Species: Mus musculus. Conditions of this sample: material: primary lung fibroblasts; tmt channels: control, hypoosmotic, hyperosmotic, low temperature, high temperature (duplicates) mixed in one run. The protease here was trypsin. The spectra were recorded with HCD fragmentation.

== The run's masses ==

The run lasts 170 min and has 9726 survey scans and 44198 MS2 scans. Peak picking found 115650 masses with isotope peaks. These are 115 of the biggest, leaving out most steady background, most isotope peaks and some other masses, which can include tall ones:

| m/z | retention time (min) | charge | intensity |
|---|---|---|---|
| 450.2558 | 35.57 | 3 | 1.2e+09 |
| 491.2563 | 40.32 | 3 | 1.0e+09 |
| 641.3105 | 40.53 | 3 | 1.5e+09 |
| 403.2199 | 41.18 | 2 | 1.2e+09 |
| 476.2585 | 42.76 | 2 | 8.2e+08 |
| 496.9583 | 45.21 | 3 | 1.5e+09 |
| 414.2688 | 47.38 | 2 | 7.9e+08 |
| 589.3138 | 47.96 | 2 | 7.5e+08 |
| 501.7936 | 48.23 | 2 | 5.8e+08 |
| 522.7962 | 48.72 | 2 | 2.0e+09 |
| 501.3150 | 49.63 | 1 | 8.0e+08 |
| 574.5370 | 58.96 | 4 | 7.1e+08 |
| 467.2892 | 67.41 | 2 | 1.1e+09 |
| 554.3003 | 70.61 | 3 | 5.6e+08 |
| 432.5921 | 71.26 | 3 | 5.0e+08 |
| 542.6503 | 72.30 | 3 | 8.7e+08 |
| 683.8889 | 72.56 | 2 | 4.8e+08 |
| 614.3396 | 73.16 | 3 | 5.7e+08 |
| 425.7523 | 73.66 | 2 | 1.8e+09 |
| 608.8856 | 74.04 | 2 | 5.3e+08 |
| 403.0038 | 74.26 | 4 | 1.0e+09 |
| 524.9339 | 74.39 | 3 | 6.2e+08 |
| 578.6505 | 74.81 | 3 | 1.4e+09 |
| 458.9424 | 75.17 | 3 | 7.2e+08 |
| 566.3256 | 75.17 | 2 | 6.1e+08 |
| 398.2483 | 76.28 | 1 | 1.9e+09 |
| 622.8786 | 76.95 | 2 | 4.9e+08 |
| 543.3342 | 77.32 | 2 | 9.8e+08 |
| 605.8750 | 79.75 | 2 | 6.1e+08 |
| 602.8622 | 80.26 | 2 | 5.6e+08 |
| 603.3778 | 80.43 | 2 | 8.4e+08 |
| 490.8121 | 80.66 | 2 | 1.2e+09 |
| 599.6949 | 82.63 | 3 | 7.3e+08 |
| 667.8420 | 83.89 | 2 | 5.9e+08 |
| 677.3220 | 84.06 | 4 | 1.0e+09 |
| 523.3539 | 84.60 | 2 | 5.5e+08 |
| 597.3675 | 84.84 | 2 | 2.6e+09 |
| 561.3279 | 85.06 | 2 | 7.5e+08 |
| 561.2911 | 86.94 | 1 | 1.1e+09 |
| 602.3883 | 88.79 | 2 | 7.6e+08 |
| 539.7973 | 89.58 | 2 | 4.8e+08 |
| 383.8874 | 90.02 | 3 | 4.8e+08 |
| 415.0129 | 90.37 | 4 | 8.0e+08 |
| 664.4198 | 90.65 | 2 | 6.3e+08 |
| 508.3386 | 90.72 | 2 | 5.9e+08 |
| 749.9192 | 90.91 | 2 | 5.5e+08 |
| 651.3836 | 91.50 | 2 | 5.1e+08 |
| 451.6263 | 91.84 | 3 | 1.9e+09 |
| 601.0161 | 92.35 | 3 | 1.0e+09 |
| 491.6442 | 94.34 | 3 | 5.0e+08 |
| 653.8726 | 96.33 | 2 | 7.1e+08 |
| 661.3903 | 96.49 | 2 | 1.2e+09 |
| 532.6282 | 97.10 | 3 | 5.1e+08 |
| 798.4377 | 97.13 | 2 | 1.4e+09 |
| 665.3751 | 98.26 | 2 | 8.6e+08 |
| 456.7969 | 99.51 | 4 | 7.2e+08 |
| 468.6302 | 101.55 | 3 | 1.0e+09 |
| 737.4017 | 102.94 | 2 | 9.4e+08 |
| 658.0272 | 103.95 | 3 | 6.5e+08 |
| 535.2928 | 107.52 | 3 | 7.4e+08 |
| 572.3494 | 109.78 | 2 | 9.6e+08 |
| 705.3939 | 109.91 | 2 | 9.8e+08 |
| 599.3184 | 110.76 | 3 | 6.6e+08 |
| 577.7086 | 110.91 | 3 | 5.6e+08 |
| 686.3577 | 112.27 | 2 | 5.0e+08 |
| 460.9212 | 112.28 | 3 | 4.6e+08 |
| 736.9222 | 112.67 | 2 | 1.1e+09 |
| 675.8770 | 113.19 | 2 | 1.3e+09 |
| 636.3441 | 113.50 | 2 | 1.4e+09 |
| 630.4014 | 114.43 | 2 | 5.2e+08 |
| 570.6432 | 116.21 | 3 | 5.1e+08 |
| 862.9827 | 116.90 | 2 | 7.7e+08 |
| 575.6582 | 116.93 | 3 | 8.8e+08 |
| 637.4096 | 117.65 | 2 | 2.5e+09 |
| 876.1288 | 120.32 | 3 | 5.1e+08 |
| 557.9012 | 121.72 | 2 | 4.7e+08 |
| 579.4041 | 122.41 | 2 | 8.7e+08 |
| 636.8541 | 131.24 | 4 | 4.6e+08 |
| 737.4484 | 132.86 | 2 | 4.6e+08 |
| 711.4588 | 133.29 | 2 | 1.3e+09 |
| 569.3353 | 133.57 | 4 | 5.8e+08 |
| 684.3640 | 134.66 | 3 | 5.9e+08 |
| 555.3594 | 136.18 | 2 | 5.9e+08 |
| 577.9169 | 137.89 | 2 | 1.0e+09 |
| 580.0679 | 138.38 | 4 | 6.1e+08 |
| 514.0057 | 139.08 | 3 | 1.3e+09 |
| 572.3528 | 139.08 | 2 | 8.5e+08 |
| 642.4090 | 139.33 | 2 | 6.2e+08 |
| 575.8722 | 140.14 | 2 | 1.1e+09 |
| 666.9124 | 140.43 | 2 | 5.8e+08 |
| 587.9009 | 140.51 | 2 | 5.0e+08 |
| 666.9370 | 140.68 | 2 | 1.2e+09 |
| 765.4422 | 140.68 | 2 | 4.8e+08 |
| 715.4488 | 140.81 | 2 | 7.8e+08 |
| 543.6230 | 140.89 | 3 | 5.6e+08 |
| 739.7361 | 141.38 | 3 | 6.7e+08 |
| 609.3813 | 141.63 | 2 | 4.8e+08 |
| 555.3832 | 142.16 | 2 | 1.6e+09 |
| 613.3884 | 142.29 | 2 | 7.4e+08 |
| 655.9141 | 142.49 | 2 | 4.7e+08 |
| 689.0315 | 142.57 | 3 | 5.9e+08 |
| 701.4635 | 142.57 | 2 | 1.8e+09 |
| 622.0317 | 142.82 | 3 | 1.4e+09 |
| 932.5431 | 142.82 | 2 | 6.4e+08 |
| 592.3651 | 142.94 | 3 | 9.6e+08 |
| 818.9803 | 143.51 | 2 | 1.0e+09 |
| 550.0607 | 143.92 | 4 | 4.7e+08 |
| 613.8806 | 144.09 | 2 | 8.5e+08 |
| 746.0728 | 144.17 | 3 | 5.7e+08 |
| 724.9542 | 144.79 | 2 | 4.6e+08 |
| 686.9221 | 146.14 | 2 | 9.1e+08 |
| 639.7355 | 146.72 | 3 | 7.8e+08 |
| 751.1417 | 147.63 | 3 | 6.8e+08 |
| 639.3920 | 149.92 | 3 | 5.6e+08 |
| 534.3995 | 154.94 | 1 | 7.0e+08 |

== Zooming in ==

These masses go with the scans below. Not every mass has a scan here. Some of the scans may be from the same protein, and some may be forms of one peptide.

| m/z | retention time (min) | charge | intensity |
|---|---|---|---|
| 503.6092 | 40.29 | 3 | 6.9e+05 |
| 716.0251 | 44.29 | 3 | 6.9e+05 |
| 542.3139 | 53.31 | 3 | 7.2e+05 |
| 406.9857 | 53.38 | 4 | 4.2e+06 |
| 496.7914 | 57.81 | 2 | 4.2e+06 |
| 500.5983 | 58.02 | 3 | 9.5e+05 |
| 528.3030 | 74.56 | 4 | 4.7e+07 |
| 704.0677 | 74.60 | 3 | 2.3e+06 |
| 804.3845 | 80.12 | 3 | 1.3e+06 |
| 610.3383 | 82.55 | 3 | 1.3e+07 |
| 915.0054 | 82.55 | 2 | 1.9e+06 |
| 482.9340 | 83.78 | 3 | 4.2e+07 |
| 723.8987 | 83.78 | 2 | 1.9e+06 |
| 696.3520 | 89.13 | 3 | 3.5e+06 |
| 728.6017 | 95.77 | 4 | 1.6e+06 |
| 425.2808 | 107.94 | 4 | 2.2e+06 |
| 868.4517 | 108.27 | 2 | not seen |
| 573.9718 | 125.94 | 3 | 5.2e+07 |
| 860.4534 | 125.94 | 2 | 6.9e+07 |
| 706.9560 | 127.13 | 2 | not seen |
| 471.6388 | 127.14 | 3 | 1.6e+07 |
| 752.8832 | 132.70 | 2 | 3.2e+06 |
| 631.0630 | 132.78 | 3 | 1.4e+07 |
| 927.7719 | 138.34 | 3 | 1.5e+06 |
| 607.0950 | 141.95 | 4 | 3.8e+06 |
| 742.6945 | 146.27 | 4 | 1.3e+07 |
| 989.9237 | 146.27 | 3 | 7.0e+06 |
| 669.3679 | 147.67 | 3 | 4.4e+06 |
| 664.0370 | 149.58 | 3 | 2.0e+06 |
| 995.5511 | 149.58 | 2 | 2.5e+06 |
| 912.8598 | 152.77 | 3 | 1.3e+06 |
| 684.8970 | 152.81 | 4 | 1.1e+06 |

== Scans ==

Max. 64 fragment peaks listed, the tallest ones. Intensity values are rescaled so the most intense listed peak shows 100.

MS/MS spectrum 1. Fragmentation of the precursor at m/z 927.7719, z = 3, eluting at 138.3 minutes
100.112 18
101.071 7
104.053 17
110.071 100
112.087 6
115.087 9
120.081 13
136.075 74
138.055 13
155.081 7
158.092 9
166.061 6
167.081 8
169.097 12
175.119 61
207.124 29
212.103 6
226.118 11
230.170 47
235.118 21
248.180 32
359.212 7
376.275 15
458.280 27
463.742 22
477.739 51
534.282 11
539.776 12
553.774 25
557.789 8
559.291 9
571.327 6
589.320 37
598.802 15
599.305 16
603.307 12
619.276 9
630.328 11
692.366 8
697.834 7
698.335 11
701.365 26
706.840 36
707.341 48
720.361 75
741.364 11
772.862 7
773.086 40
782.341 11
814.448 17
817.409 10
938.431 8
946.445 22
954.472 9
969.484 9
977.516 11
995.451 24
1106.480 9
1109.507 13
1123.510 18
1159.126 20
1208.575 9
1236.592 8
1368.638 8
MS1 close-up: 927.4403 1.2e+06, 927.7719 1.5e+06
Identified fragments:
| m/z | ion |
|---|---|
| 175.12 | y1 |
| 619.28 | y7 |
| 782.34 | y8 |
| 938.43 | y10 |
| 995.45 | y11 |
| 1123.51 | y12 |
| 1236.59 | y13 |
| 458.28 | b2 |
| 589.32 | b3 |
| 720.36 | b4 |
| 817.41 | b5 |
| 954.47 | b6 |
| 477.74 | b6++ |
| 534.28 | b7++ |
| 598.80 | b8++ |
| 706.84 | b10++ |
| 158.09 | y1-NH3 |
| 1106.48 | y12-NH3 |
| 697.83 | b10-H2O++ |
| 692.37 | a4 |
| 207.12 | int PH-CO |
| 235.12 | int PH |
| 101.07 | imm Q |
| 104.05 | imm M |
| 110.07 | imm H |
| 112.09 | imm R-NH3 |
| 136.08 | imm Y |
| 230.17 | cleaved tag |
| 599.31 | b8++ iso1 |
| 698.34 | b10-H2O++ iso1 |
| 707.34 | b10++ iso1 |
Rank 1: (+229.16)-LDMMPHLETDMIQGGVYGSGGGER with an M+2 precursor
Est. probability: 0.99
Competing matches: n/a

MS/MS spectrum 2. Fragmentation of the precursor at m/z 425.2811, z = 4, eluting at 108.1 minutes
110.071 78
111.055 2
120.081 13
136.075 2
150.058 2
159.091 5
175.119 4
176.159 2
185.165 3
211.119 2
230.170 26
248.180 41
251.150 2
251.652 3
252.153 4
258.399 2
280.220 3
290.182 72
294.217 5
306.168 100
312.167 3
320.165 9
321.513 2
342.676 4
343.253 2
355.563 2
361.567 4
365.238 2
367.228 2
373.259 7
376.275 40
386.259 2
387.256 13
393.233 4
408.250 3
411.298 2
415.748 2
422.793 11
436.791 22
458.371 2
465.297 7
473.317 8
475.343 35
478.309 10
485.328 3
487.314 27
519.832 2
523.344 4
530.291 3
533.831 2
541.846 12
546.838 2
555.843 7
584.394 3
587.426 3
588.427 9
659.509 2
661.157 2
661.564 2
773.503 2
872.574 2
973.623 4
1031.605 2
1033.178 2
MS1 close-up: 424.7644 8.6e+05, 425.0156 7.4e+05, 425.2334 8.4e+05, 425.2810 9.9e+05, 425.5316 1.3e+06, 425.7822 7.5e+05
Identified fragments:
| m/z | ion |
|---|---|
| 376.28 | y1 |
| 475.34 | y2 |
| 588.43 | y3 |
| 587.43 | b1 |
| 294.22 | b1++ |
| 773.50 | b2 |
| 387.26 | b2++ |
| 872.57 | b3 |
| 436.79 | b3++ |
| 973.62 | b4 |
| 487.31 | b4++ |
| 555.84 | b5++ |
| 478.31 | b4-H2O++ |
| 546.84 | b5-H2O++ |
| 110.07 | imm H |
| 159.09 | imm W |
| 230.17 | cleaved tag |
Rank 1: (+229.16)-K(+229.16)WVTHLVK(+229.16)
Est. probability: 0.99
Competing matches: n/a

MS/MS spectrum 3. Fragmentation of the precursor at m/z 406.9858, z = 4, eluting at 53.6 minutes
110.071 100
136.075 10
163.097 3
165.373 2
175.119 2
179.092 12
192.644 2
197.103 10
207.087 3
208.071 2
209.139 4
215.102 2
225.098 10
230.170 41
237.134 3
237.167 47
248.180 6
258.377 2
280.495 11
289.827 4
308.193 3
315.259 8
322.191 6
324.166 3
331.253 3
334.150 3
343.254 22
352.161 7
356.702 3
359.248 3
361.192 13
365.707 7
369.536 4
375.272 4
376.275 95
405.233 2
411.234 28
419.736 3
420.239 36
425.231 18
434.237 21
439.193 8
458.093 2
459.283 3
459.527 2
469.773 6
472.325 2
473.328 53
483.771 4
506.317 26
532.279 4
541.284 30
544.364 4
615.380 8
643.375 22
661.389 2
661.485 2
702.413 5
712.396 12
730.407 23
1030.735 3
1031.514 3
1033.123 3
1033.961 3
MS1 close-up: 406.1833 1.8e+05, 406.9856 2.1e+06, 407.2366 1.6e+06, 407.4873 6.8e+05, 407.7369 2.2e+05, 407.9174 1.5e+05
Identified fragments:
| m/z | ion |
|---|---|
| 376.28 | y1 |
| 473.33 | y2 |
| 237.17 | y2++ |
| 544.36 | y3 |
| 343.25 | b1 |
| 506.32 | b2 |
| 643.38 | b3 |
| 322.19 | b3++ |
| 730.41 | b4 |
| 365.71 | b4++ |
| 434.24 | b5++ |
| 289.83 | b5+++ |
| 483.77 | b6++ |
| 541.28 | b7++ |
| 361.19 | b7+++ |
| 359.25 | y1-NH3 |
| 712.40 | b4-H2O |
| 356.70 | b4-H2O++ |
| 425.23 | b5-H2O++ |
| 532.28 | b7-H2O++ |
| 315.26 | a1 |
| 615.38 | a3 |
| 702.41 | a4 |
| 197.10 | int HS-CO |
| 207.09 | int HS-H2O |
| 209.14 | int HV-CO |
| 215.10 | int VD |
| 225.10 | int HS |
| 237.13 | int HV |
| 324.17 | int SHV |
| 352.16 | int HVD |
| 439.19 | int SHVD |
| 110.07 | imm H |
| 136.08 | imm Y |
| 230.17 | cleaved tag |
Rank 1: (+229.16)-IYHSHVDAPK(+229.16)
Est. probability: 0.99
Competing matches: n/a

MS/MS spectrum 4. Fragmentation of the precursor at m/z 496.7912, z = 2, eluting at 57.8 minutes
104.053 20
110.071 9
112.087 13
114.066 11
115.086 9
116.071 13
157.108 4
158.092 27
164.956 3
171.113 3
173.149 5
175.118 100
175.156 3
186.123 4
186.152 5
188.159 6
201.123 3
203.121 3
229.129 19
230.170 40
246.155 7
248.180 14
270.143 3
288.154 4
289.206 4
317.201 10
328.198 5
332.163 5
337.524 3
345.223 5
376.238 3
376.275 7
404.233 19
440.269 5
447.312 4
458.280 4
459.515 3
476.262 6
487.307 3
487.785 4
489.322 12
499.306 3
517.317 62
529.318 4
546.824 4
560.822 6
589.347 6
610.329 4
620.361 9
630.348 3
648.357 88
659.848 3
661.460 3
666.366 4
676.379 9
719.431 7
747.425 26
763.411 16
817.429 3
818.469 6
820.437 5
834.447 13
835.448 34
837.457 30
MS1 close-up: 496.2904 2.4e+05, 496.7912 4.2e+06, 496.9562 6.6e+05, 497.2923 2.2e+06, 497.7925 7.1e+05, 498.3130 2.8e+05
Identified fragments:
| m/z | ion |
|---|---|
| 175.12 | y1 |
| 246.16 | y2 |
| 345.22 | y3 |
| 476.26 | y4 |
| 589.35 | y5 |
| 676.38 | y6 |
| 317.20 | b1 |
| 404.23 | b2 |
| 517.32 | b3 |
| 648.36 | b4 |
| 747.43 | b5 |
| 818.47 | b6 |
| 157.11 | y1-H2O |
| 158.09 | y1-NH3 |
| 229.13 | y2-NH3 |
| 328.20 | y3-NH3 |
| 499.31 | b3-H2O |
| 630.35 | b4-H2O |
| 289.21 | a1 |
| 376.24 | a2 |
| 489.32 | a3 |
| 620.36 | a4 |
| 719.43 | a5 |
| 487.79 | precursor-H2O++ |
| 171.11 | int VA |
| 201.12 | int SL |
| 332.16 | int SLM |
| 104.05 | imm M |
| 112.09 | imm R-NH3 |
| 230.17 | cleaved tag |
Rank 1: (+229.16)-SSLMVAR
Est. probability: 0.99
Competing matches: n/a

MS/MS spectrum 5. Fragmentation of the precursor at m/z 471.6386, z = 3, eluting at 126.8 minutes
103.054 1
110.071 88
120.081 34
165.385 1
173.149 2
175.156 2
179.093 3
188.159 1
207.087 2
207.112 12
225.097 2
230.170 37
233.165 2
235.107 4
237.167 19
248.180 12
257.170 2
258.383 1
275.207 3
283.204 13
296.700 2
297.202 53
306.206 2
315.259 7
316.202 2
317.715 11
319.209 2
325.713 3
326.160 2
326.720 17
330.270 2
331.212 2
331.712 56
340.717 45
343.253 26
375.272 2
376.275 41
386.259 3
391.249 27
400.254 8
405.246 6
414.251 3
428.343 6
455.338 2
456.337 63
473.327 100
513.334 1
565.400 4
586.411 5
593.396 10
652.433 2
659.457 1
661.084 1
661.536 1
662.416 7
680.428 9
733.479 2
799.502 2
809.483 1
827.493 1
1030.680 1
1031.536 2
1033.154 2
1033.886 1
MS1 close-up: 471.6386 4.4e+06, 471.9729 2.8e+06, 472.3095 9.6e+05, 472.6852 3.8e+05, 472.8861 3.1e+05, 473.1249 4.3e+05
Identified fragments:
| m/z | ion |
|---|---|
| 376.28 | y1 |
| 473.33 | y2 |
| 237.17 | y2++ |
| 586.41 | y3 |
| 733.48 | y4 |
| 343.25 | b1 |
| 456.34 | b2 |
| 593.40 | b3 |
| 297.20 | b3++ |
| 680.43 | b4 |
| 340.72 | b4++ |
| 827.49 | b5 |
| 414.25 | b5++ |
| 662.42 | b4-H2O |
| 331.71 | b4-H2O++ |
| 809.48 | b5-H2O |
| 405.25 | b5-H2O++ |
| 315.26 | a1 |
| 428.34 | a2 |
| 565.40 | a3 |
| 652.43 | a4 |
| 799.50 | a5 |
| 207.09 | int HS-H2O |
| 207.11 | int SF-CO |
| 225.10 | int HS |
| 235.11 | int SF |
| 110.07 | imm H |
| 120.08 | imm F |
| 230.17 | cleaved tag |
Rank 1: (+229.16)-LLHSFLPK(+229.16)
Est. probability: 0.99
Competing matches: n/a

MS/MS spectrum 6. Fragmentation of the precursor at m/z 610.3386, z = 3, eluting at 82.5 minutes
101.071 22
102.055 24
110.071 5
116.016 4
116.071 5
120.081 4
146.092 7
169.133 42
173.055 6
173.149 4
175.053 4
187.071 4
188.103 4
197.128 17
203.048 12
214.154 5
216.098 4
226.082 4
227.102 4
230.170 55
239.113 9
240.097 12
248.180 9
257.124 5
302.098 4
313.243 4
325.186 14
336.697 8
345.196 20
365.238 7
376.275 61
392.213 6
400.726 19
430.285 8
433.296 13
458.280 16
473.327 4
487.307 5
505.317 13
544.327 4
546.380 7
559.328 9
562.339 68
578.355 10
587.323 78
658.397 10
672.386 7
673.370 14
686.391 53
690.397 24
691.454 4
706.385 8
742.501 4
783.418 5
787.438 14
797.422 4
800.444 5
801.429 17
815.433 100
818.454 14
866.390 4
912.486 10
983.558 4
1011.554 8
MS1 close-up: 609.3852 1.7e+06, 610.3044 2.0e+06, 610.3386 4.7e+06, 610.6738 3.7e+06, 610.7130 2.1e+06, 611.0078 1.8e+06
Identified fragments:
| m/z | ion |
|---|---|
| 376.28 | y1 |
| 505.32 | y2 |
| 562.34 | y3 |
| 690.40 | y4 |
| 818.45 | y5 |
| 345.20 | b1 |
| 458.28 | b2 |
| 587.32 | b3 |
| 686.39 | b4 |
| 815.43 | b5 |
| 912.49 | b6 |
| 1011.55 | b7 |
| 487.31 | y2-H2O |
| 544.33 | y3-H2O |
| 672.39 | y4-H2O |
| 673.37 | y4-NH3 |
| 336.70 | y4-H2O++ |
| 800.44 | y5-H2O |
| 801.43 | y5-NH3 |
| 400.73 | y5-H2O++ |
| 797.42 | b5-H2O |
| 430.29 | a2 |
| 559.33 | a3 |
| 658.40 | a4 |
| 787.44 | a5 |
| 983.56 | a7 |
| 169.13 | int PV-CO |
| 187.07 | int GE |
| 197.13 | int PV |
| 227.10 | int EP |
| 257.12 | int QQ |
| 325.19 | int PVQ |
| 101.07 | imm Q |
| 102.06 | imm E |
| 230.17 | cleaved tag |
Rank 1: (+229.16)-DIEVEPVQQGEK(+229.16)
Est. probability: 0.99
Competing matches: n/a

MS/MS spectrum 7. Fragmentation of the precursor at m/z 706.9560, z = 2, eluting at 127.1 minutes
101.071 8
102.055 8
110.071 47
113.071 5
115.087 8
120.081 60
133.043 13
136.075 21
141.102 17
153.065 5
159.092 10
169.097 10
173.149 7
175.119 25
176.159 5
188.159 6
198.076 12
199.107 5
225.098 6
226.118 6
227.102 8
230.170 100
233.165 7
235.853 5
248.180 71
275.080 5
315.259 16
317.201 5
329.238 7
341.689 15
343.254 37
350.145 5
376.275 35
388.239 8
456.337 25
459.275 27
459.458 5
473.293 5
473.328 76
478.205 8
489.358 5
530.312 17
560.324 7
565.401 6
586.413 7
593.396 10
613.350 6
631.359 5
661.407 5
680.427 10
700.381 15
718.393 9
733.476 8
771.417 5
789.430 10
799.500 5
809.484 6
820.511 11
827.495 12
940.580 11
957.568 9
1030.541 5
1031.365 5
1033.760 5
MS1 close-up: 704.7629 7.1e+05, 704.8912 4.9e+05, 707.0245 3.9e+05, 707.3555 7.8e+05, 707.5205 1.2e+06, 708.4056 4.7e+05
Same neutral mass as scan 5, at another charge and at about the same time. The peaks in common include scan 5's b2, b3, b4, b5, y1, y2, y3 and y4.
Identified fragments:
| m/z | ion |
|---|---|
| 376.28 | y1 |
| 473.33 | y2 |
| 586.41 | y3 |
| 733.48 | y4 |
| 820.51 | y5 |
| 957.57 | y6 |
| 343.25 | b1 |
| 456.34 | b2 |
| 593.40 | b3 |
| 680.43 | b4 |
| 827.50 | b5 |
| 940.58 | b6 |
| 809.48 | b5-H2O |
| 315.26 | a1 |
| 565.40 | a3 |
| 799.50 | a5 |
| 225.10 | int HS |
| 110.07 | imm H |
| 120.08 | imm F |
| 230.17 | cleaved tag |
Rank 1: (+229.16)-LLHSFLPK(+229.16)
Est. probability: 0.99
Competing matches: n/a

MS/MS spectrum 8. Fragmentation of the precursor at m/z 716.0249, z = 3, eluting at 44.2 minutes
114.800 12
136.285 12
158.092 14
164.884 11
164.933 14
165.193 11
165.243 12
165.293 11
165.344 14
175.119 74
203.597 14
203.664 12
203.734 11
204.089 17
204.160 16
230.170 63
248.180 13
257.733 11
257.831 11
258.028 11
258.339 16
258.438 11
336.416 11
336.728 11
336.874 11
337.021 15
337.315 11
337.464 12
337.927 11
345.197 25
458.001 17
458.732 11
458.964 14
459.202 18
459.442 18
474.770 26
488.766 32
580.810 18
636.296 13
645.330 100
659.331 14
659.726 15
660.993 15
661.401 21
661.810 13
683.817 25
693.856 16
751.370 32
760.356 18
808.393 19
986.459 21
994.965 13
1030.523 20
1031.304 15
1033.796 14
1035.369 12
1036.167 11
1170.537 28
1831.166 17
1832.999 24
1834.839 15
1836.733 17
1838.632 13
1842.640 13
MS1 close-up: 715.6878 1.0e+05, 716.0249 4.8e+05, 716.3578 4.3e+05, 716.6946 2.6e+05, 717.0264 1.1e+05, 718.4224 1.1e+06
Identified fragments:
| m/z | ion |
|---|---|
| 175.12 | y1 |
| 645.33 | y5 |
| 760.36 | y6 |
| 986.46 | y8 |
| 1170.54 | y10 |
| 345.20 | b1 |
| 488.77 | b4++ |
| 580.81 | b6++ |
| 693.86 | b8++ |
| 751.37 | b9++ |
| 808.39 | b10++ |
| 158.09 | y1-NH3 |
| 230.17 | cleaved tag |
Rank 1: (+229.16)-DC(+57.02)NK(+229.16)PSPEDNIQDR
Est. probability: 0.99
Competing matches: n/a

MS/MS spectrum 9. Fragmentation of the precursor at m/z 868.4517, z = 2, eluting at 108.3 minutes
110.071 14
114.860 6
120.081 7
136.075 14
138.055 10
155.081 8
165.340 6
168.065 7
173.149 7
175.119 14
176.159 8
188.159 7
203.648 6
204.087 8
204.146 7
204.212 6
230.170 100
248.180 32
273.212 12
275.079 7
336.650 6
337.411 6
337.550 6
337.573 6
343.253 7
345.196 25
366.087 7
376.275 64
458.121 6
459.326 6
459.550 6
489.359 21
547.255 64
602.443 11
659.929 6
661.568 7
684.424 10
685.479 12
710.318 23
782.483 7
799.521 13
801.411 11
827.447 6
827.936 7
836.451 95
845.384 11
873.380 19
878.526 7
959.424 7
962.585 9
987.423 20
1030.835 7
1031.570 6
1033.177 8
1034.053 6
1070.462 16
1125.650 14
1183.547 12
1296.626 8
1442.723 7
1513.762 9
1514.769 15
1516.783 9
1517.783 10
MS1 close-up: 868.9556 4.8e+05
Identified fragments:
| m/z | ion |
|---|---|
| 376.28 | y1 |
| 489.36 | y2 |
| 602.44 | y3 |
| 345.20 | b1 |
| 547.26 | b3 |
| 710.32 | b4 |
| 873.38 | b5 |
| 987.42 | b6 |
| 685.48 | y4-CH4SO |
| 799.52 | y5-CH4SO |
| 962.59 | y6-CH4SO |
| 1125.65 | y7-CH4SO |
| 1070.46 | b7-CH4SO |
| 1183.55 | b8-CH4SO |
| 1296.63 | b9-CH4SO |
| 845.38 | a5 |
| 959.42 | a6 |
| 836.45 | precursor-CH4SO++ |
| 136.08 | imm Y |
| 230.17 | cleaved tag |
Rank 1: (+229.16)-DSDYYNM(+15.99)LLK(+229.16)
Est. probability: 0.99
Competing matches: n/a

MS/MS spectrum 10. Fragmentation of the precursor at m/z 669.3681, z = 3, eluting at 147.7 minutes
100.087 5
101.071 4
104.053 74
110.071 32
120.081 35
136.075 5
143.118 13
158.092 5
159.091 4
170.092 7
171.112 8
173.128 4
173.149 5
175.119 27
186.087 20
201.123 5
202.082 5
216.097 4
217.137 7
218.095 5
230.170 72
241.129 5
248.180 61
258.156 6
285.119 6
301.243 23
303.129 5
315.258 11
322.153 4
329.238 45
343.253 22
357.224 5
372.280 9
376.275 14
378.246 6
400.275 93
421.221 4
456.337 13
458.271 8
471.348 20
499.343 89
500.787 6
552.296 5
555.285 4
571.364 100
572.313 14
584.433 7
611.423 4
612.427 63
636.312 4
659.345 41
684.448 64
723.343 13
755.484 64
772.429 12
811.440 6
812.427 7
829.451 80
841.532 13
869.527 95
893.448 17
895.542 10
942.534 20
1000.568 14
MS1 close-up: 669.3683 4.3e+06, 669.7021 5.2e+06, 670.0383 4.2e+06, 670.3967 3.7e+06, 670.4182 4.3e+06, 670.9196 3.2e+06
Identified fragments:
| m/z | ion |
|---|---|
| 175.12 | y1 |
| 322.15 | y2 |
| 421.22 | y3 |
| 636.31 | y5 |
| 723.34 | y6 |
| 893.45 | y8 |
| 555.29 | y15+++ |
| 343.25 | b1 |
| 456.34 | b2 |
| 571.36 | b3 |
| 684.45 | b4 |
| 755.48 | b5 |
| 869.53 | b6 |
| 1000.57 | b7 |
| 158.09 | y1-NH3 |
| 258.16 | y2-CH4SO |
| 357.22 | y3-CH4SO |
| 458.27 | y4-CH4SO |
| 572.31 | y5-CH4SO |
| 659.35 | y6-CH4SO |
| 772.43 | y7-CH4SO |
| 829.45 | y8-CH4SO |
| 942.53 | y9-CH4SO |
| 315.26 | a1 |
| 841.53 | a6 |
| 285.12 | int SNT-H2O |
| 303.13 | int SNT |
| 104.05 | imm M |
| 230.17 | cleaved tag |
Rank 1: (+229.16)-ILDIANMLGLSNTVM(+15.99)R
Est. probability: 0.99
Competing matches: n/a

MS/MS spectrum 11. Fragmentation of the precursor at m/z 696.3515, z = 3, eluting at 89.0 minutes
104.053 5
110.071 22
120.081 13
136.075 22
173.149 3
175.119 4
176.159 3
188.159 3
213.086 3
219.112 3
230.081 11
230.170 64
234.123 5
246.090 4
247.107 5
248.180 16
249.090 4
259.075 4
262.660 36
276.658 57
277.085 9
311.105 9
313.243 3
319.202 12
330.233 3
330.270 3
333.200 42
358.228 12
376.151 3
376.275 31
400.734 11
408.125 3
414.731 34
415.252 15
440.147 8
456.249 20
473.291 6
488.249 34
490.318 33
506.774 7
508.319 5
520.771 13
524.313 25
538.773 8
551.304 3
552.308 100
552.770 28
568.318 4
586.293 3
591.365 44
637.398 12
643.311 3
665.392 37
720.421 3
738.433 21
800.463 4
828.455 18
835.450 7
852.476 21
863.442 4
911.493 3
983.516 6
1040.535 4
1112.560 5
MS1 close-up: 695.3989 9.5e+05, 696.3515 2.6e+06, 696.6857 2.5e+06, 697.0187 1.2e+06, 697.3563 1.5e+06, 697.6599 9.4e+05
Identified fragments:
| m/z | ion |
|---|---|
| 376.28 | y1 |
| 490.32 | y2 |
| 591.37 | y3 |
| 738.43 | y4 |
| 852.48 | y5 |
| 983.52 | y6 |
| 1112.56 | y7 |
| 358.23 | b1 |
| 415.25 | b2 |
| 552.31 | b3 |
| 276.66 | b3++ |
| 665.39 | b4 |
| 333.20 | b4++ |
| 828.46 | b5 |
| 414.73 | b5++ |
| 488.25 | b6++ |
| 552.77 | b7++ |
| 473.29 | y2-NH3 |
| 720.42 | y4-H2O |
| 835.45 | y5-NH3 |
| 911.49 | b6-CH4SO |
| 1040.54 | b7-CH4SO |
| 330.23 | a1 |
| 524.31 | a3 |
| 637.40 | a4 |
| 800.46 | a5 |
| 246.09 | int MN |
| 249.09 | int M(+15.99)E-CO |
| 259.08 | int M(+15.99)E-H2O |
| 277.09 | int M(+15.99)E |
| 311.11 | int YM(+15.99) |
| 408.13 | int M(+15.99)EM |
| 440.15 | int YM(+15.99)E |
| 104.05 | imm M |
| 110.07 | imm H |
| 120.08 | imm F |
| 136.08 | imm Y |
| 230.17 | cleaved tag |
Rank 1: (+229.16)-QGHIYM(+15.99)EMNFTNK(+229.16)
Est. probability: 0.99
Competing matches: n/a

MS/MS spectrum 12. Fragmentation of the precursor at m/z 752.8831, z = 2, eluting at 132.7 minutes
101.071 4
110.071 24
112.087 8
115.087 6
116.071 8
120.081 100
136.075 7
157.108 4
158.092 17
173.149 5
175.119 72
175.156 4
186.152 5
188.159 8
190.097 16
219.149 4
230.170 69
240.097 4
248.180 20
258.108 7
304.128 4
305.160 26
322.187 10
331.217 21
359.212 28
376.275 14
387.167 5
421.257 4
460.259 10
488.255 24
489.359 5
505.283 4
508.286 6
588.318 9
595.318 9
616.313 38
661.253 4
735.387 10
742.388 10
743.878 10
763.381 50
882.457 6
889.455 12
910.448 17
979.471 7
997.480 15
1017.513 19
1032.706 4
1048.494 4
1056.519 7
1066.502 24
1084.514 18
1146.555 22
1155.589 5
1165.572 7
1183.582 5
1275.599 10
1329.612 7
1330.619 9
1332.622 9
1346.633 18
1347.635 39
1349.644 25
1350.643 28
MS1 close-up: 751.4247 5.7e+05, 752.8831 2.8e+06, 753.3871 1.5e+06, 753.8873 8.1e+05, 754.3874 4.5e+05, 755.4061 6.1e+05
Identified fragments:
| m/z | ion |
|---|---|
| 175.12 | y1 |
| 322.19 | y2 |
| 421.26 | y3 |
| 508.29 | y4 |
| 595.32 | y5 |
| 742.39 | y6 |
| 889.46 | y7 |
| 1017.51 | y8 |
| 1146.56 | y9 |
| 359.21 | b1 |
| 488.26 | b2 |
| 616.31 | b3 |
| 763.38 | b4 |
| 910.45 | b5 |
| 997.48 | b6 |
| 1084.51 | b7 |
| 1183.58 | b8 |
| 157.11 | y1-H2O |
| 158.09 | y1-NH3 |
| 305.16 | y2-NH3 |
| 979.47 | b6-H2O |
| 1066.50 | b7-H2O |
| 1165.57 | b8-H2O |
| 331.22 | a1 |
| 460.26 | a2 |
| 588.32 | a3 |
| 735.39 | a4 |
| 882.46 | a5 |
| 1056.52 | a7 |
| 1155.59 | a8 |
| 743.88 | precursor-H2O++ |
| 240.10 | int EQ-H2O |
| 258.11 | int EQ |
| 101.07 | imm Q |
| 112.09 | imm R-NH3 |
| 120.08 | imm F |
| 230.17 | cleaved tag |
Rank 1: (+229.16)-EEQFFSSVFR
Est. probability: 0.99
Competing matches: n/a

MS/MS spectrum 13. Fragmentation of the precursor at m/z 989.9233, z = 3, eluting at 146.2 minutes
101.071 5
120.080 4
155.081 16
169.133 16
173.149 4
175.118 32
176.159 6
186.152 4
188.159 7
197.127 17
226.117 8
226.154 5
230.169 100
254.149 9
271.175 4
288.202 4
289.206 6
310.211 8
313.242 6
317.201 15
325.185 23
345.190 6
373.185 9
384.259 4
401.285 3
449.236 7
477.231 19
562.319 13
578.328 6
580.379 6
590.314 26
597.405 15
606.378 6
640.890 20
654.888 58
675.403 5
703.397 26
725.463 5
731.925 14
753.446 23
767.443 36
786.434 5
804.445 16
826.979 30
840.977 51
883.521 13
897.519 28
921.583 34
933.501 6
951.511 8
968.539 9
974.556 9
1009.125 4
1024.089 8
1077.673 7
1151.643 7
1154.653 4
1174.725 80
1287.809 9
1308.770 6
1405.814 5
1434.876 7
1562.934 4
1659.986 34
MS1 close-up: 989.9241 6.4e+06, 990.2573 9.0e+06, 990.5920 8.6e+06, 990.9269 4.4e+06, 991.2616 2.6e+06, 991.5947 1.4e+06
Identified fragments:
| m/z | ion |
|---|---|
| 175.12 | y1 |
| 288.20 | y2 |
| 401.29 | y3 |
| 597.41 | y5 |
| 725.46 | y6 |
| 921.58 | y8 |
| 1077.67 | y10 |
| 1174.73 | y11 |
| 1287.81 | y12 |
| 1434.88 | y13 |
| 1562.93 | y15 |
| 1659.99 | y16 |
| 1009.13 | y17++ |
| 317.20 | b1 |
| 477.23 | b2 |
| 590.31 | b3 |
| 703.40 | b4 |
| 804.45 | b5 |
| 951.51 | b6 |
| 1308.77 | b7 |
| 654.89 | b7++ |
| 1405.81 | b8 |
| 731.93 | b9++ |
| 767.44 | b10++ |
| 840.98 | b11++ |
| 897.52 | b12++ |
| 974.56 | b14++ |
| 1024.09 | b15++ |
| 271.18 | y2-NH3 |
| 384.26 | y3-NH3 |
| 580.38 | y5-NH3 |
| 786.43 | b5-H2O |
| 933.50 | b6-H2O |
| 289.21 | a1 |
| 449.24 | a2 |
| 562.32 | a3 |
| 675.40 | a4 |
| 155.08 | int PG |
| 169.13 | int VP-CO |
| 197.13 | int VP |
| 226.12 | int QP |
| 254.15 | int PGV |
| 310.21 | int PVL |
| 325.19 | int PVQ |
| 373.19 | int PGAF |
| 578.33 | int PGVPVQ |
| 606.38 | int TFK(+229.16) |
| 101.07 | imm Q |
| 120.08 | imm F |
| 230.17 | cleaved tag |
Rank 1: (+229.16)-SC(+57.02)LITFK(+229.16)PGAFIPGVPVQPVLLR
Est. probability: 0.99
Competing matches: n/a

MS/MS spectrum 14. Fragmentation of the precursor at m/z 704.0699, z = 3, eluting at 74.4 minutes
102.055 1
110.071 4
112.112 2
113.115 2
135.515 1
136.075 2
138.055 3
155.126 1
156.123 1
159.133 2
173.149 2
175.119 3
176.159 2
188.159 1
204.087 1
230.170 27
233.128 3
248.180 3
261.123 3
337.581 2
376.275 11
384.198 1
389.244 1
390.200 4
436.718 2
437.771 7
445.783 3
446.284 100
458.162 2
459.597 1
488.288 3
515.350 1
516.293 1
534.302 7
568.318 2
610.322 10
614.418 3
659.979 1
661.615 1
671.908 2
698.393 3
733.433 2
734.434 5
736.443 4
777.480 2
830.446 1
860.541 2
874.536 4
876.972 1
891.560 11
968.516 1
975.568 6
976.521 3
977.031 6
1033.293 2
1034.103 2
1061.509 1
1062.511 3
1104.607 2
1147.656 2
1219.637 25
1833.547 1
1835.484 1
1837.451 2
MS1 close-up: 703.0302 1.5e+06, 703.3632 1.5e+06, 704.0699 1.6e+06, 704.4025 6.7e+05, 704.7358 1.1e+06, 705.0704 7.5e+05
Identified fragments:
| m/z | ion |
|---|---|
| 376.28 | y1 |
| 891.56 | y5 |
| 446.28 | y5++ |
| 568.32 | y7++ |
| 390.20 | b1 |
| 860.54 | b3 |
| 975.57 | b4 |
| 488.29 | b4++ |
| 1104.61 | b5 |
| 1219.64 | b6 |
| 610.32 | b6++ |
| 515.35 | y2-NH3 |
| 614.42 | y3-NH3 |
| 777.48 | y4-NH3 |
| 389.24 | y4-NH3++ |
| 874.54 | y5-NH3 |
| 437.77 | y5-NH3++ |
| 698.39 | precursor-NH3+++ |
| 233.13 | int PY-CO |
| 261.12 | int PY |
| 516.29 | int PYVR |
| 102.06 | imm E |
| 136.08 | imm Y |
| 230.17 | cleaved tag |
Rank 1: (+229.16)-C(+57.02)LK(+229.16)DEDPYVRK(+229.16)
Est. probability: 0.99
Competing matches: n/a

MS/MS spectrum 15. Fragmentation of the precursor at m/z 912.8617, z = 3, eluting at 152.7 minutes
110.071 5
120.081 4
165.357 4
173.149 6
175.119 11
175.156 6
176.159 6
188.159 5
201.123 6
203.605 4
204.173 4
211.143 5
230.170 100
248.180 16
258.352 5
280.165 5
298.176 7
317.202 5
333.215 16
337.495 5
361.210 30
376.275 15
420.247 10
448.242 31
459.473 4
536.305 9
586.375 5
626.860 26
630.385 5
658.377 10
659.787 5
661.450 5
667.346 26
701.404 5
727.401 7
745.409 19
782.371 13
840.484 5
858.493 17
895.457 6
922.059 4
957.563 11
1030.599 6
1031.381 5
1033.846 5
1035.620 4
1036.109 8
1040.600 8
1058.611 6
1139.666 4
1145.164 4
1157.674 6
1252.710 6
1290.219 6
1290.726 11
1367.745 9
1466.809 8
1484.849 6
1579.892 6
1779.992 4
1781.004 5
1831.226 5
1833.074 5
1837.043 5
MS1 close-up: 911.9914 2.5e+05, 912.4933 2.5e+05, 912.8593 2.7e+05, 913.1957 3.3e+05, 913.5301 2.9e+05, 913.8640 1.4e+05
Identified fragments:
| m/z | ion |
|---|---|
| 376.28 | y1 |
| 536.31 | y2 |
| 667.35 | y3 |
| 782.37 | y4 |
| 895.46 | y5 |
| 1252.71 | y6 |
| 626.86 | y6++ |
| 1367.75 | y7 |
| 1466.81 | y8 |
| 1579.89 | y9 |
| 1779.99 | y11 |
| 1145.16 | y16++ |
| 361.21 | b1 |
| 448.24 | b2 |
| 658.38 | b4 |
| 745.41 | b5 |
| 858.49 | b6 |
| 957.56 | b7 |
| 1058.61 | b8 |
| 1157.67 | b9 |
| 1484.85 | b12 |
| 1035.62 | b15++ |
| 727.40 | b5-H2O |
| 840.48 | b6-H2O |
| 1040.60 | b8-H2O |
| 1139.67 | b9-H2O |
| 333.22 | a1 |
| 420.25 | a2 |
| 630.39 | a4 |
| 201.12 | int LS |
| 211.14 | int PL |
| 280.17 | int SPL-H2O |
| 298.18 | int SPL |
| 586.38 | int DK(+229.16)I |
| 701.40 | int DK(+229.16)ID |
| 230.17 | cleaved tag |
| 1781.00 | y11 iso1 |
Rank 1: (+229.16)-MSPLSIVTVLVDK(+229.16)IDMC(+57.02)K(+229.16)
Est. probability: 0.99
Competing matches: n/a

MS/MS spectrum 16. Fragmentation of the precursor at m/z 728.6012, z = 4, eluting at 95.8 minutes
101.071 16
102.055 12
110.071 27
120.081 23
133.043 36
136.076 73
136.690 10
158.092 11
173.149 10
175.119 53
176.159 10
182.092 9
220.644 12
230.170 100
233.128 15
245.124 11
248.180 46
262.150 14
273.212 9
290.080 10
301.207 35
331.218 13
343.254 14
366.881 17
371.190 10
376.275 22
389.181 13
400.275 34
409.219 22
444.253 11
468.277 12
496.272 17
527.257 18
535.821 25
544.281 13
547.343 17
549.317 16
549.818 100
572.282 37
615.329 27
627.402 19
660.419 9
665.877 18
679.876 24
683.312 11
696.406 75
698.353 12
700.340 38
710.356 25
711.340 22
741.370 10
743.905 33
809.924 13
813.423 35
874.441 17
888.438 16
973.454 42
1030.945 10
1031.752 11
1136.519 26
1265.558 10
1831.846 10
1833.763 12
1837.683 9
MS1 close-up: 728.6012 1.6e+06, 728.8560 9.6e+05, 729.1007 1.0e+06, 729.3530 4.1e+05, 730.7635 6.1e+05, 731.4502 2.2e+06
Identified fragments:
| m/z | ion |
|---|---|
| 175.12 | y1 |
| 262.15 | y2 |
| 409.22 | y3 |
| 572.28 | y4 |
| 700.34 | y5 |
| 813.42 | y6 |
| 973.45 | y7 |
| 1136.52 | y8 |
| 1265.56 | y9 |
| 331.22 | b1 |
| 468.28 | b2 |
| 741.37 | b5 |
| 371.19 | b5++ |
| 549.82 | b6++ |
| 366.88 | b6+++ |
| 679.88 | b8++ |
| 743.91 | b9++ |
| 496.27 | b9+++ |
| 888.44 | b11++ |
| 158.09 | y1-NH3 |
| 245.12 | y2-NH3 |
| 683.31 | y5-NH3 |
| 290.08 | int C(+57.02)E |
| 389.18 | int PYQ |
| 101.07 | imm Q |
| 102.06 | imm E |
| 110.07 | imm H |
| 120.08 | imm F |
| 133.04 | imm C(cam) |
| 136.08 | imm Y |
| 230.17 | cleaved tag |
Rank 1: (+229.16)-THSGEK(+229.16)PYQC(+57.02)EYC(+57.02)LQYFSR
Est. probability: 0.99
Competing matches: n/a

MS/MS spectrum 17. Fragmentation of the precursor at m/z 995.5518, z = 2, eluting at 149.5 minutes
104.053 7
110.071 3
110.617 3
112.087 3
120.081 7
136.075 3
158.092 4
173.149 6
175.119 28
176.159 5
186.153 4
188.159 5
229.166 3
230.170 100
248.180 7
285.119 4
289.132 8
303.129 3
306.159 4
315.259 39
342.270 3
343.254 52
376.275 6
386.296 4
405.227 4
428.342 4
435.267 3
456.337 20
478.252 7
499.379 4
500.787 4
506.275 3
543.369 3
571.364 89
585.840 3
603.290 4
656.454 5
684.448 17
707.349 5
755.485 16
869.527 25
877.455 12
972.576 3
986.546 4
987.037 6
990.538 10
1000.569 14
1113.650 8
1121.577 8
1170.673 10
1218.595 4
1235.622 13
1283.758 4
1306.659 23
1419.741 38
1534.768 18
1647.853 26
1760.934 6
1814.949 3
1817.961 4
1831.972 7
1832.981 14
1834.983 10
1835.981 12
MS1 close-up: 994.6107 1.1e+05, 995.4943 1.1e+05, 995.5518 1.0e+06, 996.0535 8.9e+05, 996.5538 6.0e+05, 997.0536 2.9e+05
Against scan 10, this peptide measures about 15.99 Da lighter. Recurring here: scan 10's b1, b2, b3, b4, b5, b6, b7 and y1. Shifted by that mass: that scan's y2 to 306.16, y3 to 405.23, y6 to 707.35, y8 to 877.46.
Identified fragments:
| m/z | ion |
|---|---|
| 175.12 | y1 |
| 306.16 | y2 |
| 405.23 | y3 |
| 506.28 | y4 |
| 707.35 | y6 |
| 877.46 | y8 |
| 990.54 | y9 |
| 1121.58 | y10 |
| 1235.62 | y11 |
| 1306.66 | y12 |
| 1419.74 | y13 |
| 1534.77 | y14 |
| 1647.85 | y15 |
| 343.25 | b1 |
| 456.34 | b2 |
| 571.36 | b3 |
| 684.45 | b4 |
| 755.49 | b5 |
| 869.53 | b6 |
| 1000.57 | b7 |
| 1113.65 | b8 |
| 1170.67 | b9 |
| 1283.76 | b10 |
| 158.09 | y1-NH3 |
| 289.13 | y2-NH3 |
| 603.29 | y5-NH3 |
| 1218.60 | y11-NH3 |
| 315.26 | a1 |
| 428.34 | a2 |
| 543.37 | a3 |
| 656.45 | a4 |
| 972.58 | a7 |
| 986.55 | precursor-H2O++ |
| 987.04 | precursor-NH3++ |
| 285.12 | int SNT-H2O |
| 303.13 | int SNT |
| 104.05 | imm M |
| 112.09 | imm R-NH3 |
| 230.17 | cleaved tag |
Rank 1: (+229.16)-ILDIANMLGLSNTVMR
Est. probability: 0.99
Competing matches: n/a

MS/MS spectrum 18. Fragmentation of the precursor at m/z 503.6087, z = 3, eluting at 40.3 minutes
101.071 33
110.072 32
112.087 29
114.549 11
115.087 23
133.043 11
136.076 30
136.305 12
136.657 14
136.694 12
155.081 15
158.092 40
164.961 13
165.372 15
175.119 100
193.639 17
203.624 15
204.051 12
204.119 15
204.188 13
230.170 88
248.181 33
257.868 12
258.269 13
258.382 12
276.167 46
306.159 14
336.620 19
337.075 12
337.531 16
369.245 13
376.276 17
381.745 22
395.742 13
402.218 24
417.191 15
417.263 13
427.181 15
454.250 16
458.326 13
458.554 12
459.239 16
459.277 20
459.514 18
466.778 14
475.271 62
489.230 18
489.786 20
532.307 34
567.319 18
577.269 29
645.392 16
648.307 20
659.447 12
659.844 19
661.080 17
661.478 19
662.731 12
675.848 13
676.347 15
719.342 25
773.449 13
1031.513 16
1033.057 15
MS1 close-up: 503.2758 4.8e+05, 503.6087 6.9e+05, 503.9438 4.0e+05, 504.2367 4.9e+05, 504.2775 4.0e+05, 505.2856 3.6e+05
Identified fragments:
| m/z | ion |
|---|---|
| 175.12 | y1 |
| 577.27 | y5 |
| 648.31 | y6 |
| 719.34 | y7 |
| 193.64 | b1++ |
| 395.74 | b4++ |
| 466.78 | b6++ |
| 567.32 | b8++ |
| 158.09 | y1-NH3 |
| 532.31 | b2-NH3 |
| 645.39 | b3-NH3 |
| 773.45 | b4-NH3 |
| 101.07 | imm Q |
| 112.09 | imm R-NH3 |
| 136.08 | imm Y |
| 230.17 | cleaved tag |
Rank 1: (+229.16)-RYLQAASNNSR
Est. probability: 0.99
Competing matches: n/a

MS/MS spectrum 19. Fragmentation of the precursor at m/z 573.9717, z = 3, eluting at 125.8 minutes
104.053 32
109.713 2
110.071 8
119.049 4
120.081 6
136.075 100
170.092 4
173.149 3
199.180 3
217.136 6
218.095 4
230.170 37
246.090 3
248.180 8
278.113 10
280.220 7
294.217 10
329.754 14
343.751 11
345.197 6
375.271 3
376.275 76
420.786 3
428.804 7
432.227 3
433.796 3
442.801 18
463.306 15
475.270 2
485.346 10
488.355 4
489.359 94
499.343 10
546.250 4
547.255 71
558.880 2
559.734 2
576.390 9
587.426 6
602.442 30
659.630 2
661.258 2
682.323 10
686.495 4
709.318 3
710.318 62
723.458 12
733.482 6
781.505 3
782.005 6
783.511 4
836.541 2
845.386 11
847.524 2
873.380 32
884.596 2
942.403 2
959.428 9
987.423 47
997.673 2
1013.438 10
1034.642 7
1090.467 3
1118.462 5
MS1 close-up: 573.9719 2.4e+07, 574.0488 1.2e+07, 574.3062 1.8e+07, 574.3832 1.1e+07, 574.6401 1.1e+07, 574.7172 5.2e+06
Relative to scan 9, this peptide measures about 16.00 Da lighter. Recurring here: that scan's b1, b3, b4, b5, b6, y1, y2 and y3.
Identified fragments:
| m/z | ion |
|---|---|
| 376.28 | y1 |
| 489.36 | y2 |
| 602.44 | y3 |
| 733.48 | y4 |
| 847.52 | y5 |
| 345.20 | b1 |
| 432.23 | b2 |
| 547.26 | b3 |
| 710.32 | b4 |
| 873.38 | b5 |
| 987.42 | b6 |
| 1118.46 | b7 |
| 682.32 | a4 |
| 845.39 | a5 |
| 959.43 | a6 |
| 1090.47 | a7 |
| 218.10 | int NM-CO |
| 246.09 | int NM |
| 278.11 | int YN |
| 104.05 | imm M |
| 136.08 | imm Y |
| 230.17 | cleaved tag |
Rank 1: (+229.16)-DSDYYNMLLK(+229.16)
Est. probability: 0.99
Competing matches: n/a
Probable second peptide in the scan: (+229.16)-K(+229.16)VPTIFLSK(+229.16) (3+), giving y2 463.31, y3 576.39, b2 686.50, y4 723.46, y5 836.54, b4 884.60, b5 997.67, y7 1034.64

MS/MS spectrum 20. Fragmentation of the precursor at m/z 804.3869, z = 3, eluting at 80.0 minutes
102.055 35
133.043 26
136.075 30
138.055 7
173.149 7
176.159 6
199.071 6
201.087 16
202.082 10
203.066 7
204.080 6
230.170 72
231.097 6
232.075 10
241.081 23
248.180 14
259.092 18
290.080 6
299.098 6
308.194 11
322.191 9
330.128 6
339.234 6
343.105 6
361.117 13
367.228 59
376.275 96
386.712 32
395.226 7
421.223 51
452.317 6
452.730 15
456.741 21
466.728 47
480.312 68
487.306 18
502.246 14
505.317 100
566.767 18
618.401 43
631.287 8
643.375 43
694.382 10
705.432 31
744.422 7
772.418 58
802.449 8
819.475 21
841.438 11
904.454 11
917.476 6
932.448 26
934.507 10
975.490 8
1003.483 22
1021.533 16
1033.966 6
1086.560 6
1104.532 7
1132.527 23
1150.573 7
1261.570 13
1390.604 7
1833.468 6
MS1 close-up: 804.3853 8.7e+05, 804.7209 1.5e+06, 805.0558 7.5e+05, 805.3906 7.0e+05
Identified fragments:
| m/z | ion |
|---|---|
| 376.28 | y1 |
| 505.32 | y2 |
| 618.40 | y3 |
| 705.43 | y4 |
| 819.48 | y5 |
| 934.51 | y6 |
| 1021.53 | y7 |
| 1150.57 | y8 |
| 367.23 | b1 |
| 480.31 | b2 |
| 643.38 | b3 |
| 322.19 | b3++ |
| 772.42 | b4 |
| 386.71 | b4++ |
| 932.45 | b5 |
| 466.73 | b5++ |
| 1003.48 | b6 |
| 502.25 | b6++ |
| 1132.53 | b7 |
| 566.77 | b7++ |
| 1261.57 | b8 |
| 631.29 | b8++ |
| 1390.60 | b9 |
| 487.31 | y2-H2O |
| 802.45 | y5-NH3 |
| 917.48 | y6-NH3 |
| 339.23 | a1 |
| 452.32 | a2 |
| 744.42 | a4 |
| 904.45 | a5 |
| 975.49 | a6 |
| 1104.53 | a7 |
| 201.09 | int AE |
| 202.08 | int NS |
| 203.07 | int SD |
| 204.08 | int C(+57.02)A-CO |
| 231.10 | int EE-CO |
| 232.08 | int C(+57.02)A |
| 241.08 | int EE-H2O |
| 259.09 | int EE |
| 290.08 | int EC(+57.02) |
| 330.13 | int AEE |
| 343.11 | int EC(+57.02)A-H2O |
| 361.12 | int EC(+57.02)A |
| 102.06 | imm E |
| 133.04 | imm C(cam) |
| 136.08 | imm Y |
| 230.17 | cleaved tag |
Rank 1: (+229.16)-HLYEC(+57.02)AEEESDNSLEK(+229.16)
Est. probability: 0.99
Competing matches: n/a

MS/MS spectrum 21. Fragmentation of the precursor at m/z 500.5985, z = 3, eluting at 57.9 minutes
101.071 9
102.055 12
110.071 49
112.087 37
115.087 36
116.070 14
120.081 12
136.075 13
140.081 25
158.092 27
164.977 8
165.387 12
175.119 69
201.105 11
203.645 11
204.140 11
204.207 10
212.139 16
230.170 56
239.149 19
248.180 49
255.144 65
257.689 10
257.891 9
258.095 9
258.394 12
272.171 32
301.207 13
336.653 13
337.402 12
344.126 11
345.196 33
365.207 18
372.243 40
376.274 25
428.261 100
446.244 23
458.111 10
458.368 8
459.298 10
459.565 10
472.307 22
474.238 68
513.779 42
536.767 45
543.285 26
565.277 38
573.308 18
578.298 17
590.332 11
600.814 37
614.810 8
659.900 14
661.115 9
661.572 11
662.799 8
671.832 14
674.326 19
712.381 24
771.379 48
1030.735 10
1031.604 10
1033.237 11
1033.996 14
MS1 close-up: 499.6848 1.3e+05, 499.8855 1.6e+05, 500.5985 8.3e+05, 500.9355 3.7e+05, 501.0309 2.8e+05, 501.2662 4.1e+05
Identified fragments:
| m/z | ion |
|---|---|
| 175.12 | y1 |
| 272.17 | y2 |
| 428.26 | y4 |
| 543.29 | y5 |
| 674.33 | y6 |
| 771.38 | y7 |
| 513.78 | y9++ |
| 578.30 | y10++ |
| 345.20 | b1 |
| 474.24 | b2 |
| 573.31 | b3 |
| 365.21 | b4++ |
| 536.77 | b7++ |
| 565.28 | b8++ |
| 614.81 | b9++ |
| 158.09 | y1-NH3 |
| 255.14 | y2-NH3 |
| 712.38 | b4-NH3 |
| 446.24 | a2 |
| 344.13 | int PMD |
| 102.06 | imm E |
| 112.09 | imm R-NH3 |
| 230.17 | cleaved tag |
Rank 1: (+229.16)-DEVRPMDGVPR
Est. probability: 0.99
Competing matches: n/a

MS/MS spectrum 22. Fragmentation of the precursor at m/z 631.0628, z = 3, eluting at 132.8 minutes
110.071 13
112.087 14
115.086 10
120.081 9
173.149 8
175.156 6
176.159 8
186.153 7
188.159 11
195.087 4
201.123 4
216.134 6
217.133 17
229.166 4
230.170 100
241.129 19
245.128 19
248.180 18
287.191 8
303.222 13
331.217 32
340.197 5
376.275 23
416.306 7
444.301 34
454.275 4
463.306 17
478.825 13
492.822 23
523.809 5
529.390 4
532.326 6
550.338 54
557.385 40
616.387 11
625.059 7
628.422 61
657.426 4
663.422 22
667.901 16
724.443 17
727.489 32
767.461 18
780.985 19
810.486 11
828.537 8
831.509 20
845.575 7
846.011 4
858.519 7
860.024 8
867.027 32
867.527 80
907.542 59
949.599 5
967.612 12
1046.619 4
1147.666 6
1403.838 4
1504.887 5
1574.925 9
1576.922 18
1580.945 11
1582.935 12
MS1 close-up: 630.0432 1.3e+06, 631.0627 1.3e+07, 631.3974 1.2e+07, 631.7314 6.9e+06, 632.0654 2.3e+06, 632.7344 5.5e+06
Identified fragments:
| m/z | ion |
|---|---|
| 376.28 | y1 |
| 463.31 | y2 |
| 550.34 | y3 |
| 663.42 | y4 |
| 810.49 | y5 |
| 907.54 | y6 |
| 454.28 | y6++ |
| 532.33 | y7++ |
| 667.90 | y10++ |
| 724.44 | y11++ |
| 780.99 | y12++ |
| 331.22 | b1 |
| 444.30 | b2 |
| 557.39 | b3 |
| 628.42 | b4 |
| 727.49 | b5 |
| 828.54 | b6 |
| 492.82 | b7++ |
| 1046.62 | y7-NH3 |
| 523.81 | y7-NH3++ |
| 1147.67 | y8-NH3 |
| 967.61 | b7-NH3 |
| 303.22 | a1 |
| 416.31 | a2 |
| 529.39 | a3 |
| 625.06 | precursor-H2O+++ |
| 201.12 | int VT |
| 217.13 | int PF-CO |
| 245.13 | int PF |
| 112.09 | imm R-NH3 |
| 120.08 | imm F |
| 230.17 | cleaved tag |
Rank 1: (+229.16)-TLLAVTRPFISSK(+229.16)
Est. probability: 0.50
Competing matches: (+229.16)-TILAVTRPFISSK(+229.16) [0.50]
I/L variants: identical fragment masses.

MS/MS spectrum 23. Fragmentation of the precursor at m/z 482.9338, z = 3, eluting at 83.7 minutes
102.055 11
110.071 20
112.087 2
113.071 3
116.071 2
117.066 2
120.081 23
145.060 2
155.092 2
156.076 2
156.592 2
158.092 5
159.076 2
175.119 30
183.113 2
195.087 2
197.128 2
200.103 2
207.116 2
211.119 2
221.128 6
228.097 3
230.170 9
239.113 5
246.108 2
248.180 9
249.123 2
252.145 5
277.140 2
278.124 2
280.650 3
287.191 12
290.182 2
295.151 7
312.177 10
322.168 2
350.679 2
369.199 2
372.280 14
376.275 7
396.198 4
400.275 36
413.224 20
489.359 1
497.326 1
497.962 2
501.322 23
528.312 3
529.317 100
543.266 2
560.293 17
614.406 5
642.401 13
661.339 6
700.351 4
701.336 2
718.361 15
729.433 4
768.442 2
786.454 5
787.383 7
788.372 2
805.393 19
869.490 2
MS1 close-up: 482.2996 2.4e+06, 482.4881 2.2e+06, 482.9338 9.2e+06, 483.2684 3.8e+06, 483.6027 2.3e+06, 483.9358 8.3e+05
Identified fragments:
| m/z | ion |
|---|---|
| 175.12 | y1 |
| 312.18 | y2 |
| 156.59 | y2++ |
| 413.22 | y3 |
| 207.12 | y3++ |
| 560.29 | y4 |
| 280.65 | y4++ |
| 661.34 | y5 |
| 718.36 | y6 |
| 805.39 | y7 |
| 287.19 | b1 |
| 400.28 | b2 |
| 529.32 | b3 |
| 642.40 | b4 |
| 729.43 | b5 |
| 786.45 | b6 |
| 158.09 | y1-NH3 |
| 295.15 | y2-NH3 |
| 396.20 | y3-NH3 |
| 543.27 | y4-NH3 |
| 322.17 | y5-H2O++ |
| 700.35 | y6-H2O |
| 701.34 | y6-NH3 |
| 350.68 | y6-H2O++ |
| 787.38 | y7-H2O |
| 788.37 | y7-NH3 |
| 768.44 | b6-H2O |
| 869.49 | b7-H2O |
| 372.28 | a2 |
| 501.32 | a3 |
| 614.41 | a4 |
| 117.07 | int SG-CO |
| 145.06 | int SG |
| 159.08 | int GT |
| 211.12 | int TH-CO |
| 221.13 | int TF-CO |
| 228.10 | int SGT-H2O |
| 239.11 | int TH |
| 246.11 | int SGT |
| 249.12 | int TF |
| 102.06 | imm E |
| 110.07 | imm H |
| 112.09 | imm R-NH3 |
| 120.08 | imm F |
| 230.17 | cleaved tag |
Rank 1: (+229.16)-GLEISGTFTHR
Est. probability: 0.99
Competing matches: n/a

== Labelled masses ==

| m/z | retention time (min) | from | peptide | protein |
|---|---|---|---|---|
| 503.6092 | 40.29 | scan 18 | (+229.16)-RYLQAASNNSR | Znf148 |
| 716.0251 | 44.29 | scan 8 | (+229.16)-DC(+57.02)NK(+229.16)PSPEDNIQDR | Cp |
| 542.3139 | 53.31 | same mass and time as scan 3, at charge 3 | (+229.16)-IYHSHVDAPK(+229.16) | Cp |
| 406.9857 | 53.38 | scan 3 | (+229.16)-IYHSHVDAPK(+229.16) | Cp |
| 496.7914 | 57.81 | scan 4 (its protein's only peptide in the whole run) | (+229.16)-SSLMVAR | Akap8l (rests on one peptide) |
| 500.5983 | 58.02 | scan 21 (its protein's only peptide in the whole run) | (+229.16)-DEVRPMDGVPR | Lipe (rests on one peptide) |
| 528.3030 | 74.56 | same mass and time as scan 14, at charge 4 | (+229.16)-C(+57.02)LK(+229.16)DEDPYVRK(+229.16) | Ap2b1 (or a close relative) |
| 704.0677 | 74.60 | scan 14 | (+229.16)-C(+57.02)LK(+229.16)DEDPYVRK(+229.16) | Ap2b1 (or a close relative) |
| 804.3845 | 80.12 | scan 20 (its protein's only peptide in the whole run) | (+229.16)-HLYEC(+57.02)AEEESDNSLEK(+229.16) | Mios (rests on one peptide) |
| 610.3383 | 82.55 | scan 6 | (+229.16)-DIEVEPVQQGEK(+229.16) | Rock1 |
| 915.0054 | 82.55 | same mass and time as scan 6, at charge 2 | (+229.16)-DIEVEPVQQGEK(+229.16) | Rock1 |
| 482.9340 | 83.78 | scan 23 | (+229.16)-GLEISGTFTHR | Ap2b1 |
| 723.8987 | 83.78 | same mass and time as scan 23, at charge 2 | (+229.16)-GLEISGTFTHR | Ap2b1 |
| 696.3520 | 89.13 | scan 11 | (+229.16)-QGHIYM(+15.99)EMNFTNK(+229.16) | Ap2b1 |
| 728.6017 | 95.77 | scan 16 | (+229.16)-THSGEK(+229.16)PYQC(+57.02)EYC(+57.02)LQYFSR | Znf148 |
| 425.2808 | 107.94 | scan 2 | (+229.16)-K(+229.16)WVTHLVK(+229.16) | Rock1 |
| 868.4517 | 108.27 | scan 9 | (+229.16)-DSDYYNM(+15.99)LLK(+229.16) | Ap2b1 |
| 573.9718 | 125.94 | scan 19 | (+229.16)-DSDYYNMLLK(+229.16) | Ap2b1 |
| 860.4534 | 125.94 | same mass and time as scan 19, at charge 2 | (+229.16)-DSDYYNMLLK(+229.16) | Ap2b1 |
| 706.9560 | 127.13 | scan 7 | (+229.16)-LLHSFLPK(+229.16) | Acot9 (or a close relative) |
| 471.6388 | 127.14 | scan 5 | (+229.16)-LLHSFLPK(+229.16) | Acot9 (or a close relative) |
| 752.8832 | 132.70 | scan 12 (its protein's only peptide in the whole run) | (+229.16)-EEQFFSSVFR | Tyw5 (rests on one peptide) |
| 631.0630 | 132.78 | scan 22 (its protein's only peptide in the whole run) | (+229.16)-TLLAVTRPFISSK(+229.16) (I or L uncertain) | Bnip2 (or a close relative) (rests on one peptide) |
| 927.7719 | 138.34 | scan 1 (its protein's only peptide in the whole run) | (+229.16)-LDMMPHLETDMIQGGVYGSGGGER with an M+2 precursor | Akap8l (rests on one peptide) |
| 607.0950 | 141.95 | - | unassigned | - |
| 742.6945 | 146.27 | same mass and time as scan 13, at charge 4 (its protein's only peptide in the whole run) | (+229.16)-SC(+57.02)LITFK(+229.16)PGAFIPGVPVQPVLLR | Lpcat2 (rests on one peptide) |
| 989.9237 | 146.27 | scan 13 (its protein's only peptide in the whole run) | (+229.16)-SC(+57.02)LITFK(+229.16)PGAFIPGVPVQPVLLR | Lpcat2 (rests on one peptide) |
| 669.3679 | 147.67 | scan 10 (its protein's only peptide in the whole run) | (+229.16)-ILDIANMLGLSNTVM(+15.99)R | Gosr2 (rests on one peptide) |
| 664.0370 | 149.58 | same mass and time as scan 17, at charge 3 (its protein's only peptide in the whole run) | (+229.16)-ILDIANMLGLSNTVMR | Gosr2 (rests on one peptide) |
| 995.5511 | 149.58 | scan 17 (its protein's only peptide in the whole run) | (+229.16)-ILDIANMLGLSNTVMR | Gosr2 (rests on one peptide) |
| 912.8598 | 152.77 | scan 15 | (+229.16)-MSPLSIVTVLVDK(+229.16)IDMC(+57.02)K(+229.16) | Acot9 |
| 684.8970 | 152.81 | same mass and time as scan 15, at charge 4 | (+229.16)-MSPLSIVTVLVDK(+229.16)IDMC(+57.02)K(+229.16) | Acot9 |

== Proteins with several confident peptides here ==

- Scans 1 and 4: 2 peptides of A-kinase anchor protein 8-like (Akap8l, Q9R0L7). These scans cover residues 99-122 and 522-528 of its 642 residues.
- Scans 2 and 6: 2 peptides of Rho-associated protein kinase 1 (Rock1, P70335). These scans cover residues 1209-1220 and 1307-1314 of its 1354 residues.
- Scans 3 and 8: 2 peptides of Ceruloplasmin (Cp, Q61147). These scans cover residues 177-186 and 355-368 of its 1061 residues.
- Scans 5, 7 and 15: 2 peptides of Acyl-coenzyme A thioesterase 9, mitochondrial (Acot9, Q9R0X4). These scans cover residues 65-72 and 138-155 of its 439 residues. 1 of the peptides could also come from a close relative.
- Scans 9, 11, 14, 19 and 23: 4 peptides of AP-2 complex subunit beta (Ap2b1, Q9DBG3). These scans cover residues 129-139, 273-282 and 722-745 of its 937 residues. 1 of the peptides could also come from a close relative.
- Scans 16 and 18: 2 peptides of Zinc finger protein 148 (Znf148, Q61624). These scans cover residues 248-266 and 475-485 of its 794 residues.